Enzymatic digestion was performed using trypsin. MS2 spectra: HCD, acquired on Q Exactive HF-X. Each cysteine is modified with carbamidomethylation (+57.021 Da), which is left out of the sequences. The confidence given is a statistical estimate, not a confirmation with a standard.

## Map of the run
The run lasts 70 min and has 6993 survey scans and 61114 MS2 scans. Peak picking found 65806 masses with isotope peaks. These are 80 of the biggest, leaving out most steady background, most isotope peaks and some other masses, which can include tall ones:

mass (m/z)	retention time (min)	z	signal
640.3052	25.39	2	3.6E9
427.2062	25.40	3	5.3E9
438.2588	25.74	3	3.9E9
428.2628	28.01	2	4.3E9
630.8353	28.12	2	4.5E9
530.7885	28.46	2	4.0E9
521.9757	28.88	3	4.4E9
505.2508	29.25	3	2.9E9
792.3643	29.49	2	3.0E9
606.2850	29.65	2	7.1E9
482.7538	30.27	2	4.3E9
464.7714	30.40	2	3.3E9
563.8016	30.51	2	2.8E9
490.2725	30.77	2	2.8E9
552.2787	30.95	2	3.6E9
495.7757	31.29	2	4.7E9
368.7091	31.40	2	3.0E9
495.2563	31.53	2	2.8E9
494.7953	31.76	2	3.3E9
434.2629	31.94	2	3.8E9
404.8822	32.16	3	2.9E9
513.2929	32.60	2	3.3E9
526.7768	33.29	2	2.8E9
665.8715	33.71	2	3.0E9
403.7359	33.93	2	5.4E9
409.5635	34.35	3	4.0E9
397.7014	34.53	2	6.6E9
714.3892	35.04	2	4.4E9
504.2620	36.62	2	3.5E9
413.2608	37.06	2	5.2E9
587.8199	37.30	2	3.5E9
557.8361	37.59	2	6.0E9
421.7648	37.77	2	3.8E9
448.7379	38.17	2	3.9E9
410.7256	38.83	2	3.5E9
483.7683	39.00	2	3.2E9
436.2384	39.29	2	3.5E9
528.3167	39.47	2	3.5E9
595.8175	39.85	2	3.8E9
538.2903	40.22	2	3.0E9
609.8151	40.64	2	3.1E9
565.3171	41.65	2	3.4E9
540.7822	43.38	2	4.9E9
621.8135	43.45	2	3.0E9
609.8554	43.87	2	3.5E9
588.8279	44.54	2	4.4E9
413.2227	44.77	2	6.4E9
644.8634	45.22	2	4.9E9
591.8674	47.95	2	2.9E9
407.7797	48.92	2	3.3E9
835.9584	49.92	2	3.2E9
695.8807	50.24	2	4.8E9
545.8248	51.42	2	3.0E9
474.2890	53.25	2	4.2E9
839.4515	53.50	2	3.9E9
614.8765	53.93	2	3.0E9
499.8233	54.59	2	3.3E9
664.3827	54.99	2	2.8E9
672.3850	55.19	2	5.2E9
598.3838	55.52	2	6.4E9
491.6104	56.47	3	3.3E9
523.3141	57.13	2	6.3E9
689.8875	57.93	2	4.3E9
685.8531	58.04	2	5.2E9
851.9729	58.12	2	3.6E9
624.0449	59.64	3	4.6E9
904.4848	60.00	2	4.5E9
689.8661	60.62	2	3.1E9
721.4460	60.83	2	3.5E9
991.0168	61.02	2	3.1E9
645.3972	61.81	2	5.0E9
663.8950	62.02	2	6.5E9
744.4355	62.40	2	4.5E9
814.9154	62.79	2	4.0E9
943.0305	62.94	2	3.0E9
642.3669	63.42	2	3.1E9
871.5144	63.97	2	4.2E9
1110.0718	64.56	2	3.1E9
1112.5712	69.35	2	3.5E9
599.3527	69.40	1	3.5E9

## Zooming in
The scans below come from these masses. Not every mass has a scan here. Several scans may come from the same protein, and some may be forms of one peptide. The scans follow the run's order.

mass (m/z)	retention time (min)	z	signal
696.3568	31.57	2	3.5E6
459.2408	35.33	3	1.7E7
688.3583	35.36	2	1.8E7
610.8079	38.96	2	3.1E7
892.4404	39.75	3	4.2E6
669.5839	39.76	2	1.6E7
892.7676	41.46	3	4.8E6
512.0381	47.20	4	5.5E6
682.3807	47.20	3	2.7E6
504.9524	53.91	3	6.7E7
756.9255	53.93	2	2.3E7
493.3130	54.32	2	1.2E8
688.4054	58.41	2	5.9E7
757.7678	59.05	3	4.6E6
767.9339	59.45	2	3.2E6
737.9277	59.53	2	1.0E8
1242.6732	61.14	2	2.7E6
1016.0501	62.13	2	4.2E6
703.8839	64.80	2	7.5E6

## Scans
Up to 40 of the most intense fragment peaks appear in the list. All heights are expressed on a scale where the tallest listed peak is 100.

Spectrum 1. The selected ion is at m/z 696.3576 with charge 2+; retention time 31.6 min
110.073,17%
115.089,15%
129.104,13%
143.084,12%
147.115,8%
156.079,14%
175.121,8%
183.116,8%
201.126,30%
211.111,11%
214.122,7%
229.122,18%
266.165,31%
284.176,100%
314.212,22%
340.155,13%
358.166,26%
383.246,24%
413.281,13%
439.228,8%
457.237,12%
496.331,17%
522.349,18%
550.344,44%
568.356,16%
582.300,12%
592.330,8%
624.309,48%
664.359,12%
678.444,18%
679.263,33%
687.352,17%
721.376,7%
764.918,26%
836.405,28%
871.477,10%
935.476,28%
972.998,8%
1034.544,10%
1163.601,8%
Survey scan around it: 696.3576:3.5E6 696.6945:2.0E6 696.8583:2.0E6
Best candidate: EVEVVDEAAM[+15.9949]KR
Confidence: 0.99
Assigned peaks: 175.12 is y1 | 201.13 is a2 | 211.11 is b2-H2O | 229.12 is b2 | 340.16 is b3-H2O | 358.17 is b3 | 439.23 is b4-H2O | 457.24 is b4 | 582.30 is y10++ | 592.33 is y5 | 664.36 is prec-CH4SO++ | 687.35 is prec-H2O++ | 721.38 is y6 | 836.41 is y7 | 871.48 is y8-CH4SO | 935.48 is y8 | 1034.54 is y9

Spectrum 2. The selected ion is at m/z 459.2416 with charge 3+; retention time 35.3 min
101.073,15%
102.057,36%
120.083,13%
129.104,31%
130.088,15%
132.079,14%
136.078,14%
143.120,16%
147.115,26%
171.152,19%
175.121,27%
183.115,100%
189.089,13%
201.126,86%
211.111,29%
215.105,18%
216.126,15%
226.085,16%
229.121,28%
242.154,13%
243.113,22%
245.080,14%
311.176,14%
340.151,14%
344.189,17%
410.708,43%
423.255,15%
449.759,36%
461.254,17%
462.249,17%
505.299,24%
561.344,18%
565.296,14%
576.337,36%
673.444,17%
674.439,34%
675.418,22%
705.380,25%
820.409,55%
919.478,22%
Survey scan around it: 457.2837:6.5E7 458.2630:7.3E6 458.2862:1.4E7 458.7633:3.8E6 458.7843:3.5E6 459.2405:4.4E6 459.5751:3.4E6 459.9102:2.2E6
Relative to scan 1, this peptide measures about 16.00 Da lighter. The peaks in common include scan 1's b2 and y1. Shifted by that mass: scan 1's y5 to 576.34, y6 to 705.38, y7 to 820.41, y8 to 919.48.
Best candidate: EVEVVDEAAMKR
Confidence: 0.99
Assigned peaks: 102.06 is a1 | 175.12 is y1 | 201.13 is a2 | 211.11 is b2-H2O | 215.11 is internal-VD | 229.12 is b2 | 245.08 is internal-DE | 340.15 is b3-H2O | 344.19 is y6-H2O++ | 410.71 is y7++ | 505.30 is y4 | 565.30 is y10-H2O++ | 576.34 is y5 | 705.38 is y6 | 820.41 is y7 | 919.48 is y8

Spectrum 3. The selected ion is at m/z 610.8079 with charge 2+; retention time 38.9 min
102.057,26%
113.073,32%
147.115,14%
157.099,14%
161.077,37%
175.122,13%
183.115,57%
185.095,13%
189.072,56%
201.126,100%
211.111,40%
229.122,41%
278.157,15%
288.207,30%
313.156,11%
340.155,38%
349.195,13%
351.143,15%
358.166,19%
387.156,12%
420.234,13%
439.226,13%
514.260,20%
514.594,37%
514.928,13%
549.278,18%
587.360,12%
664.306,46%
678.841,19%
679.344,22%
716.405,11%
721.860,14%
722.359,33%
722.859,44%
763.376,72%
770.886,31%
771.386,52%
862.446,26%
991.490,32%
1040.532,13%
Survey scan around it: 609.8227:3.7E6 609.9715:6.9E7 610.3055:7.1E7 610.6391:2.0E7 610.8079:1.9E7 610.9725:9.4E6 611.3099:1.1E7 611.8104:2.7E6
Best candidate: EVEVVDEAAMK isolated at M+1
Confidence: 0.99
Assigned peaks: 102.06 is a1 | 147.12 is y1 | 201.13 is a2 | 211.11 is b2-H2O | 229.12 is b2 | 278.16 is y2 | 340.16 is b3-H2O | 349.20 is y3 | 358.17 is b3 | 387.16 is internal-DEAA | 420.23 is y4 | 439.23 is b4-H2O | 549.28 is y5 | 664.31 is y6 | 763.38 is y7 | 862.45 is y8 | 991.49 is y9

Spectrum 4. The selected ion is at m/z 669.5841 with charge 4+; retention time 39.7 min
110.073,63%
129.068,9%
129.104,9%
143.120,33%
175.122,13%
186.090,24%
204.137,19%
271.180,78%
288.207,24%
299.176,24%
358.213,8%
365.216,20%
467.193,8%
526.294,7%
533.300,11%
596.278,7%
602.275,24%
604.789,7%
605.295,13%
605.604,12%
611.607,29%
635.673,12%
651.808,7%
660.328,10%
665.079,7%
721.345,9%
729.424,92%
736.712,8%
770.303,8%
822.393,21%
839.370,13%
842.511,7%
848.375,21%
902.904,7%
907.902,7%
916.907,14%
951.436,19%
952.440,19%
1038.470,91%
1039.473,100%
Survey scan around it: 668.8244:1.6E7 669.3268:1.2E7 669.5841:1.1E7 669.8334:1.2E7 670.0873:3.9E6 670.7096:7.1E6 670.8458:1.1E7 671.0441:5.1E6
Best candidate: DDVHTSDGRDPELNGSHIPVSIEGK isolated at M+1
Confidence: 0.90
Assigned peaks: 110.07 is Imm-H | 129.10 is y1-H2O | 204.14 is y2 | 365.22 is y7++ | 467.19 is b4 | 526.29 is y15+++ | 533.30 is y5 | 611.61 is b17+++ | 635.67 is y18+++ | 665.08 is prec-NH3++++ | 729.42 is y7 | 736.71 is y21+++ | 770.30 is b7 | 839.37 is b16-H2O++ | 842.51 is y8 | 848.38 is b16++ | 907.90 is b17-H2O++ | 916.91 is b17++

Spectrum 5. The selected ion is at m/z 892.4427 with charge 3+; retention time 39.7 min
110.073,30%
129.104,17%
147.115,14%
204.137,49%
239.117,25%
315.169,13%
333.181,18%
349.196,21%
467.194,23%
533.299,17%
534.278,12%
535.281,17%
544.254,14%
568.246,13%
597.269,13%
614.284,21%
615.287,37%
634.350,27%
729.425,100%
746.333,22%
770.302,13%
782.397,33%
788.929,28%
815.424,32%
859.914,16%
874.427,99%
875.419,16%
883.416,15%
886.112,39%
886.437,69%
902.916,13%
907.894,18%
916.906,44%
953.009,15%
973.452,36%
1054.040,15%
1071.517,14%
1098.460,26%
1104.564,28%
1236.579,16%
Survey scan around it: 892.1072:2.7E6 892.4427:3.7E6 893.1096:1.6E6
Best candidate: DDVHTSDGRDPELNGSHIPVSIEGK isolated at M+1
Confidence: 0.90
Assigned peaks: 110.07 is Imm-H | 129.10 is y1-H2O | 147.12 is y1 | 204.14 is y2 | 239.12 is internal-HT | 315.17 is y3-H2O | 333.18 is y3 | 467.19 is b4 | 533.30 is y5 | 568.25 is b5 | 729.43 is y7 | 770.30 is b7 | 782.40 is y22+++ | 788.93 is y15++ | 815.42 is y23+++ | 886.11 is prec-H2O+++ | 886.44 is prec-NH3+++ | 907.89 is b17-H2O++ | 916.91 is b17++ | 953.01 is y18++ | 973.45 is b18++ | 1054.04 is y20++ | 1071.52 is b20++ | 1098.46 is b10 | 1104.56 is y21++

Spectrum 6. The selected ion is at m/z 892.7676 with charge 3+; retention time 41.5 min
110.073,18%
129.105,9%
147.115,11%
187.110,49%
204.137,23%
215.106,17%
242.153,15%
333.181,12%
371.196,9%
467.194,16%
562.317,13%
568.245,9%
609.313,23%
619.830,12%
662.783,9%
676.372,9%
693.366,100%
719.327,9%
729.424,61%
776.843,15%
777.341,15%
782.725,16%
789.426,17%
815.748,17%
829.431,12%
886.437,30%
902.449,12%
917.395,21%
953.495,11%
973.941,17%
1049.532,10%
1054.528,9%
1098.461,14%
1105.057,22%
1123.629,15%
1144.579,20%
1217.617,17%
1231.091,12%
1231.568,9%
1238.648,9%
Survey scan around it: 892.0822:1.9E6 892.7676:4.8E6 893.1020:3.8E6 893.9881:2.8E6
Best candidate: DDVHTSDGRDPELN[+0.9840]GSHIPVSIEGK isolated at M+1
Confidence: 0.90
Assigned peaks: 110.07 is Imm-H | 129.11 is y1-H2O | 147.12 is y1 | 187.11 is y2-NH3 | 204.14 is y2 | 215.11 is internal-DV | 333.18 is y3 | 467.19 is b4 | 562.32 is y11++ | 568.25 is b5 | 619.83 is y12++ | 662.78 is b12++ | 676.37 is y13++ | 719.33 is b13++ | 729.42 is y7 | 776.84 is b14++ | 777.34 is b14++ 13C | 782.73 is y22+++ | 789.43 is y15++ | 815.75 is y23+++ | 886.44 is prec-H2O+++ | 917.40 is b17++ | 953.50 is y18++ | 973.94 is b18++ | 1054.53 is y20++ | 1098.46 is b10 | 1105.06 is y21++ | 1123.63 is y11 | 1238.65 is y12

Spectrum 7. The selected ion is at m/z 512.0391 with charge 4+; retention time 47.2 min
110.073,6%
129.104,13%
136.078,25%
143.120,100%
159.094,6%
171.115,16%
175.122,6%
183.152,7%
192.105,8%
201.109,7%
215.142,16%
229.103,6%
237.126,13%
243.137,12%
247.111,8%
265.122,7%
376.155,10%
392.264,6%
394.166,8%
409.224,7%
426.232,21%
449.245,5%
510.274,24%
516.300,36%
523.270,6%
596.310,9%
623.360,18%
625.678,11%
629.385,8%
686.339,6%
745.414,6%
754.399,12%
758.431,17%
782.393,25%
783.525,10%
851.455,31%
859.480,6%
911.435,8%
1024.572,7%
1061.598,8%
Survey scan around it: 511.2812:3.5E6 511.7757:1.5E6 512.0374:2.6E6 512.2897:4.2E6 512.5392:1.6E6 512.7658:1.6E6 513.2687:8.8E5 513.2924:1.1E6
Best candidate: GIATNVHYKPLPMLTAYR
Confidence: 0.99
Assigned peaks: 110.07 is Imm-H | 136.08 is Imm-Y | 143.12 is a2 | 171.12 is b2 | 175.12 is y1 | 201.11 is internal-PM-CO | 215.14 is internal-LT | 229.10 is internal-PM | 409.22 is y3 | 426.23 is y7++ | 449.25 is internal-LTAY | 510.27 is y4 | 623.36 is y5 | 625.68 is y16+++ | 745.41 is y12++ | 754.40 is y6 | 851.46 is y7 | 1061.60 is y9
Likely also present: YTELPFPR/2 at m/z 511.78, with 265.12 is b2 | 394.17 is b3 | 516.30 is y4 | 629.39 is y5 | 758.43 is y6 | 859.48 is y7

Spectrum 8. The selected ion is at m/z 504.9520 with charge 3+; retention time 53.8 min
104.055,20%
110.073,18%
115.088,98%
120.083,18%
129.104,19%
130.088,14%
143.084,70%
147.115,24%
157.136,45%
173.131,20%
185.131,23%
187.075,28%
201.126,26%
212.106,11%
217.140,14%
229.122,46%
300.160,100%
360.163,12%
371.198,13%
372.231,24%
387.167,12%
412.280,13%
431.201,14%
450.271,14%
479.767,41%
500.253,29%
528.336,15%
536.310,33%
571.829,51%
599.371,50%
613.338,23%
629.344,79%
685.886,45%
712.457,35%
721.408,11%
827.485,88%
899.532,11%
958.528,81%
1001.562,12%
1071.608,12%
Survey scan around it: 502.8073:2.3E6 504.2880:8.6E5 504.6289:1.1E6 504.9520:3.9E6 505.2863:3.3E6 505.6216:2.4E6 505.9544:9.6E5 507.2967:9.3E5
Best candidate: AALDALMDIARPQK
Confidence: 0.99
Assigned peaks: 104.06 is Imm-M | 115.09 is a2 | 129.10 is y1-H2O | 130.09 is y1-NH3 | 143.08 is b2 | 147.12 is y1 | 157.14 is internal-AL-CO | 185.13 is internal-AL | 187.08 is internal-DA | 201.13 is internal-LD-CO | 229.12 is internal-LD | 300.16 is internal-ALD | 360.16 is internal-LMD | 371.20 is b4 | 372.23 is y3 | 431.20 is internal-DALM | 479.77 is y8++ | 528.34 is y4 | 536.31 is y9++ | 571.83 is y10++ | 599.37 is y5 | 629.34 is y11++ | 685.89 is y12++ | 712.46 is y6 | 721.41 is y13++ | 827.49 is y7 | 958.53 is y8 | 1071.61 is y9

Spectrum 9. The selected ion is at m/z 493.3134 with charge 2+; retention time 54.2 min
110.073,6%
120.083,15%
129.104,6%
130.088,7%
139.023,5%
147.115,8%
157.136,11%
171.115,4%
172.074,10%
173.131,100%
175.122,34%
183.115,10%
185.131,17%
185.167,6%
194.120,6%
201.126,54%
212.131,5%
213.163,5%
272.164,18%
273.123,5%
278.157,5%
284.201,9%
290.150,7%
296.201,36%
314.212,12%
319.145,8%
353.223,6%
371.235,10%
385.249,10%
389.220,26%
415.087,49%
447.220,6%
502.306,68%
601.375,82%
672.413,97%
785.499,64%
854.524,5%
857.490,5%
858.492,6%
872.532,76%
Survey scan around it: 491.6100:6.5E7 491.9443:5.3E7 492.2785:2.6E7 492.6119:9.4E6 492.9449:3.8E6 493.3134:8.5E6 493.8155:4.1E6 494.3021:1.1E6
Best candidate: ISLAVLVDR
Confidence: 0.99
Assigned peaks: 157.14 is internal-LA-CO | 171.12 is internal-AV | 173.13 is a2 | 175.12 is y1 | 183.12 is b2-H2O | 185.13 is internal-LA | 185.17 is internal-VL-CO | 201.13 is b2 | 213.16 is internal-VL | 272.16 is internal-SLA | 273.12 is y2-NH3 | 284.20 is internal-LAV | 290.15 is y2 | 296.20 is b3-H2O | 314.21 is b3 | 371.24 is internal-SLAV | 385.25 is b4 | 389.22 is y3 | 502.31 is y4 | 601.38 is y5 | 672.41 is y6 | 785.50 is y7 | 854.52 is y8-H2O | 872.53 is y8

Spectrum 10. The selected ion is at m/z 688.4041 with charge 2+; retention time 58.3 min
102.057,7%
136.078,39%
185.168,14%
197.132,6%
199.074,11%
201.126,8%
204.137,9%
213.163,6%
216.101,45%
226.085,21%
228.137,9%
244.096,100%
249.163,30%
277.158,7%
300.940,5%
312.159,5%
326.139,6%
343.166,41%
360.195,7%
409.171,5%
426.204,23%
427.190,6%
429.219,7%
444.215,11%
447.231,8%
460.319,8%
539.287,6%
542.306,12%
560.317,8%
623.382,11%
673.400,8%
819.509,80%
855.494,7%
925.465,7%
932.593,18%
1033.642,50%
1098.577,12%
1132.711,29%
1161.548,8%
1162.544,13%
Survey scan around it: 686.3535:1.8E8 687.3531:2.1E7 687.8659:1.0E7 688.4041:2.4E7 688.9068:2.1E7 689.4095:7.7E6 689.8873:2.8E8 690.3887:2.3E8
Best candidate: NEVTLPVYSILK
Confidence: 0.99
Assigned peaks: 102.06 is Imm-E | 136.08 is Imm-Y | 197.13 is internal-PV | 201.13 is internal-VT | 216.10 is a2 | 226.09 is b2-H2O | 244.10 is b2 | 326.14 is b3-NH3 | 343.17 is b3 | 360.20 is internal-PVY | 426.20 is b4-H2O | 427.19 is b4-NH3 | 444.22 is b4 | 447.23 is internal-PVYS | 460.32 is y4 | 539.29 is b5-H2O | 560.32 is internal-PVYSI | 623.38 is y5 | 673.40 is internal-PVYSIL | 819.51 is y7 | 932.59 is y8 | 1033.64 is y9 | 1132.71 is y10

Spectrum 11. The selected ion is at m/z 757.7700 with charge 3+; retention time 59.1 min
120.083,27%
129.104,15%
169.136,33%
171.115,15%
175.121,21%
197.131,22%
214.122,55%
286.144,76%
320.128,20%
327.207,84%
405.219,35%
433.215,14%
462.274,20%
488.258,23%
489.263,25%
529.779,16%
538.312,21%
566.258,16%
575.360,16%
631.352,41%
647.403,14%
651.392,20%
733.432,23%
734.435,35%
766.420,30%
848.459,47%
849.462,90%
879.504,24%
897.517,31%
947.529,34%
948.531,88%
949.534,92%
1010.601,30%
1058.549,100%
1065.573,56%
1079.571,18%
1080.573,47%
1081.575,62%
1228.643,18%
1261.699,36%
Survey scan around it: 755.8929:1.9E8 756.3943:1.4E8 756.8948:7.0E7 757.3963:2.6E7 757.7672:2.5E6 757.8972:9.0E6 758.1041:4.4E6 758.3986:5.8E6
Best candidate: LKQLEGVEIPVGELDISLYR
Confidence: 0.90
Assigned peaks: 175.12 is y1 | 286.14 is internal-EGV | 631.35 is y11++ | 651.39 is y5 | 766.42 is y6 | 879.50 is y7 | 897.52 is b8 | 1010.60 is b9 | 1065.57 is y9 | 1261.70 is y11

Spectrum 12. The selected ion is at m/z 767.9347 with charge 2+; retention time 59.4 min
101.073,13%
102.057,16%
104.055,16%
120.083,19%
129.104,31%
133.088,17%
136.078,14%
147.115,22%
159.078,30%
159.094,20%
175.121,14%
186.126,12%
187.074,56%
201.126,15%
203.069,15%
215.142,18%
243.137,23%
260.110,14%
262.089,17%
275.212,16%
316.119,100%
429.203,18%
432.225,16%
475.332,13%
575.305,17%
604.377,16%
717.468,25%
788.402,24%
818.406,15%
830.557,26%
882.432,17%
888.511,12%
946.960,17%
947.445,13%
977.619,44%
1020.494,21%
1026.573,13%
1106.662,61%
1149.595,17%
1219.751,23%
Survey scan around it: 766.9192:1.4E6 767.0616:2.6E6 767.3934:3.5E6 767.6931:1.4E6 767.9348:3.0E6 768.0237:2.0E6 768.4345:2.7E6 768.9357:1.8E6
Best candidate: DAEIEFIIESIKK
Confidence: 0.99
Assigned peaks: 102.06 is Imm-E | 120.08 is Imm-F | 129.10 is y1-H2O | 147.12 is y1 | 159.08 is a2 | 187.07 is b2 | 201.13 is internal-SI | 215.14 is internal-EI-CO | 243.14 is internal-EI | 275.21 is y2 | 316.12 is b3 | 429.20 is b4 | 475.33 is y4 | 604.38 is y5 | 717.47 is y6 | 818.41 is b7 | 977.62 is y8 | 1106.66 is y9 | 1219.75 is y10

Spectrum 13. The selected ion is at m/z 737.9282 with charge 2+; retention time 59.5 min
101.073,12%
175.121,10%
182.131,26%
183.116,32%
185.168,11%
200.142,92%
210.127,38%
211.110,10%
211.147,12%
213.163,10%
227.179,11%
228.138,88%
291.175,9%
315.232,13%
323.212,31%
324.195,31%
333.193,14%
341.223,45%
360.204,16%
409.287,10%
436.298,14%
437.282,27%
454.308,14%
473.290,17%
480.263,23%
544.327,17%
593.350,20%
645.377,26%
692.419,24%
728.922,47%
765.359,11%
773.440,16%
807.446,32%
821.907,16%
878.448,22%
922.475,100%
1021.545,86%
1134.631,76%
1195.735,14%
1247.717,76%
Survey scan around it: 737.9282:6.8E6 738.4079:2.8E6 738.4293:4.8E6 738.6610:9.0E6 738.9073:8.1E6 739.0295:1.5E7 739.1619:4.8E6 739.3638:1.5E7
Best candidate: QVILVDDVLFTGR
Confidence: 0.99
Assigned peaks: 101.07 is a1 | 175.12 is y1 | 185.17 is internal-VI-CO | 200.14 is a2 | 210.13 is b2-H2O | 211.11 is b2-NH3 | 213.16 is internal-VI | 227.18 is internal-IL | 228.14 is b2 | 323.21 is b3-H2O | 324.20 is b3-NH3 | 333.19 is y3 | 341.22 is b3 | 436.30 is b4-H2O | 437.28 is b4-NH3 | 454.31 is b4 | 480.26 is y4 | 593.35 is y5 | 692.42 is y6 | 728.92 is prec-H2O++ | 807.45 is y7 | 922.48 is y8 | 1021.55 is y9 | 1134.63 is y10 | 1247.72 is y11

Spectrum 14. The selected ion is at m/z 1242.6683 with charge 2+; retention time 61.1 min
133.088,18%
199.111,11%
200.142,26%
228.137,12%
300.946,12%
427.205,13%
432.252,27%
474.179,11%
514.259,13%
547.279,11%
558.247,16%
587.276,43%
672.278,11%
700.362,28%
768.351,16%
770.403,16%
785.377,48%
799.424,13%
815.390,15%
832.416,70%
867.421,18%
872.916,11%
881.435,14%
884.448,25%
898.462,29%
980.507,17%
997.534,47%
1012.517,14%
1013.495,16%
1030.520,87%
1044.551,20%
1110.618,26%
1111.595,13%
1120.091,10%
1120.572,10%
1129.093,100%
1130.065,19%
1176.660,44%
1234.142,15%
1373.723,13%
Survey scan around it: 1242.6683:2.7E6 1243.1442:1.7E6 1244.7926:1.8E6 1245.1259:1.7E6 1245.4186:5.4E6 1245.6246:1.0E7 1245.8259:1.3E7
Best candidate: NIPTSLDEQIKVEVEEIDGLDK
Confidence: 0.45
Other contenders: NIPTSLDEQIKVEVEELDGLDK (prob. 0.15)
Mass alone cannot separate the I and L versions.
Assigned peaks, assuming the first: 200.14 is a2 | 228.14 is b2 | 432.25 is y4 | 514.26 is internal-PTSLD | 547.28 is y5 | 799.42 is y14-NH3++ | 1120.09 is y20-H2O++ | 1120.57 is y20-NH3++ | 1129.09 is y20++ | 1234.14 is prec-NH3++ | 1373.72 is y12

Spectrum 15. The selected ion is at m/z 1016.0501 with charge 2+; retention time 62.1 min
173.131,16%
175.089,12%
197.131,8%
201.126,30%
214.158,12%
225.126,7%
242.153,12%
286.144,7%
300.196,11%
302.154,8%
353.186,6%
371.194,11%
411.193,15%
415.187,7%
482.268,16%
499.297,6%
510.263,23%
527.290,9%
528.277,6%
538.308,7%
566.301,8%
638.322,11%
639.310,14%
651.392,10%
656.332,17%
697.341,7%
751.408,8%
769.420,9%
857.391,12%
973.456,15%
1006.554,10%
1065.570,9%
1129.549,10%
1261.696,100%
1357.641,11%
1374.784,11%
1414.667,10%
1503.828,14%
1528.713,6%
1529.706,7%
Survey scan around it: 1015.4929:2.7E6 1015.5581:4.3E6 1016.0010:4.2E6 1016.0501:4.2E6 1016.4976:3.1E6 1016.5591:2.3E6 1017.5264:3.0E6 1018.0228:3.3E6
Best candidate: QLEGVEIPVGELDISLYR isolated at M+1
Confidence: 0.90
Assigned peaks: 173.13 is internal-IS-CO | 197.13 is internal-PV | 201.13 is internal-IS | 214.16 is a2 | 225.13 is b2-NH3 | 242.15 is b2 | 286.14 is internal-EGV | 353.19 is b3-H2O | 371.19 is b3 | 411.19 is b4-NH3 | 415.19 is internal-EGVE | 499.30 is a5 | 510.26 is b5-NH3 | 527.29 is b5 | 538.31 is y4 | 638.32 is b6-H2O | 639.31 is b6-NH3 | 651.39 is y5 | 656.33 is b6 | 751.41 is b7-H2O | 769.42 is b7 | 1006.55 is prec-H2O++ | 1065.57 is y9 | 1261.70 is y11 | 1374.78 is y12 | 1503.83 is y13

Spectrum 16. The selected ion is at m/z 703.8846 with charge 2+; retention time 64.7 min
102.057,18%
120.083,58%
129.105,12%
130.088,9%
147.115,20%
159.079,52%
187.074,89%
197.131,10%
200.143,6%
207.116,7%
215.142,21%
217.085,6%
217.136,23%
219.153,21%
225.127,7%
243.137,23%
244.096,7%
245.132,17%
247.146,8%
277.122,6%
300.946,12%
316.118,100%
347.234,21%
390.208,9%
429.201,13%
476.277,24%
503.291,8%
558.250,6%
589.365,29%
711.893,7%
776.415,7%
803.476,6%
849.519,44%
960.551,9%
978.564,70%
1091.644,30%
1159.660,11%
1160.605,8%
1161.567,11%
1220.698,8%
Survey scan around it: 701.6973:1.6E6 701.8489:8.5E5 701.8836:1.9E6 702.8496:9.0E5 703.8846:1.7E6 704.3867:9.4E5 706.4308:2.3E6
Against scan 12, the neutral mass is about 128.10 Da lighter. The peaks in common include scan 12's b2, b3, b4 and y1. Moved by the same mass: scan 12's y4 to 347.23 (y3 here), y5 to 476.28 (y4 here), y6 to 589.37 (y5 here), y8 to 849.52 (y7 here), y9 to 978.56 (y8 here).
Best candidate: DAEIEFIIESIK
Confidence: 0.99
Assigned peaks: 102.06 is Imm-E | 120.08 is Imm-F | 129.11 is y1-H2O | 130.09 is y1-NH3 | 147.12 is y1 | 159.08 is a2 | 187.07 is b2 | 215.14 is internal-EI-CO | 217.09 is internal-ES | 225.13 is internal-EI-H2O | 243.14 is internal-EI | 277.12 is internal-EF | 316.12 is b3 | 347.23 is y3 | 390.21 is internal-IEF | 429.20 is b4 | 476.28 is y4 | 503.29 is internal-IEFI | 558.25 is b5 | 589.37 is y5 | 849.52 is y7 | 960.55 is y8-H2O | 978.56 is y8 | 1091.64 is y9 | 1220.70 is y10

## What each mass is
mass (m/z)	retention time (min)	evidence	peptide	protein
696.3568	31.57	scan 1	EVEVVDEAAM[+15.9949]KR	pyrR
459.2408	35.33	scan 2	EVEVVDEAAMKR	pyrR
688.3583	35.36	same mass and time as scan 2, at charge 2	EVEVVDEAAMKR	pyrR
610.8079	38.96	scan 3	EVEVVDEAAMK isolated at M+1	pyrR
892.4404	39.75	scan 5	DDVHTSDGRDPELNGSHIPVSIEGK isolated at M+1	pyrR
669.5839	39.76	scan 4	DDVHTSDGRDPELNGSHIPVSIEGK isolated at M+1	pyrR
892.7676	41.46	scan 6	DDVHTSDGRDPELN[+0.9840]GSHIPVSIEGK isolated at M+1	pyrR
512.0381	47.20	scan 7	GIATNVHYKPLPMLTAYR	Capsular biosynthesis protein (A0A7Z8G6P2)
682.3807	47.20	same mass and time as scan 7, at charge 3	GIATNVHYKPLPMLTAYR	Capsular biosynthesis protein (A0A7Z8G6P2)
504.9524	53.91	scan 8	AALDALMDIARPQK	pyrR
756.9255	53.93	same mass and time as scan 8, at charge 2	AALDALMDIARPQK	pyrR
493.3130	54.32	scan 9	ISLAVLVDR	pyrR
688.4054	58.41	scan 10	NEVTLPVYSILK	Capsular biosynthesis protein (A0A7Z8G6P2)
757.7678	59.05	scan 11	LKQLEGVEIPVGELDISLYR	pyrR
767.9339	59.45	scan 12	DAEIEFIIESIKK	Capsular biosynthesis protein (A0A7Z8G6P2)
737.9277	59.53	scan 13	QVILVDDVLFTGR	pyrR
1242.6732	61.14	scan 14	NIPTSLDEQIKVEVEEIDGLDK (only a guess)	pyrR, if the peptide is right
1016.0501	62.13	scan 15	QLEGVEIPVGELDISLYR isolated at M+1	pyrR
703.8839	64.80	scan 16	DAEIEFIIESIK	Capsular biosynthesis protein (A0A7Z8G6P2)

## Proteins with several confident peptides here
- Scans 1, 2, 3, 4, 5, 6, 8, 9, 11, 13 and 15: 8 peptides of Bifunctional protein PyrR (pyrR, A0A4R9CFH5). These scans cover residues 7-18, 57-114 and 118-140 of its 183 residues. Scan 14 may belong here too.
- Scans 7, 10, 12 and 16: 4 peptides of Capsular biosynthesis protein (CKN69_01935, A0A7Z8G6P2). These scans cover residues 335-352 and 370-394 of its 397 residues.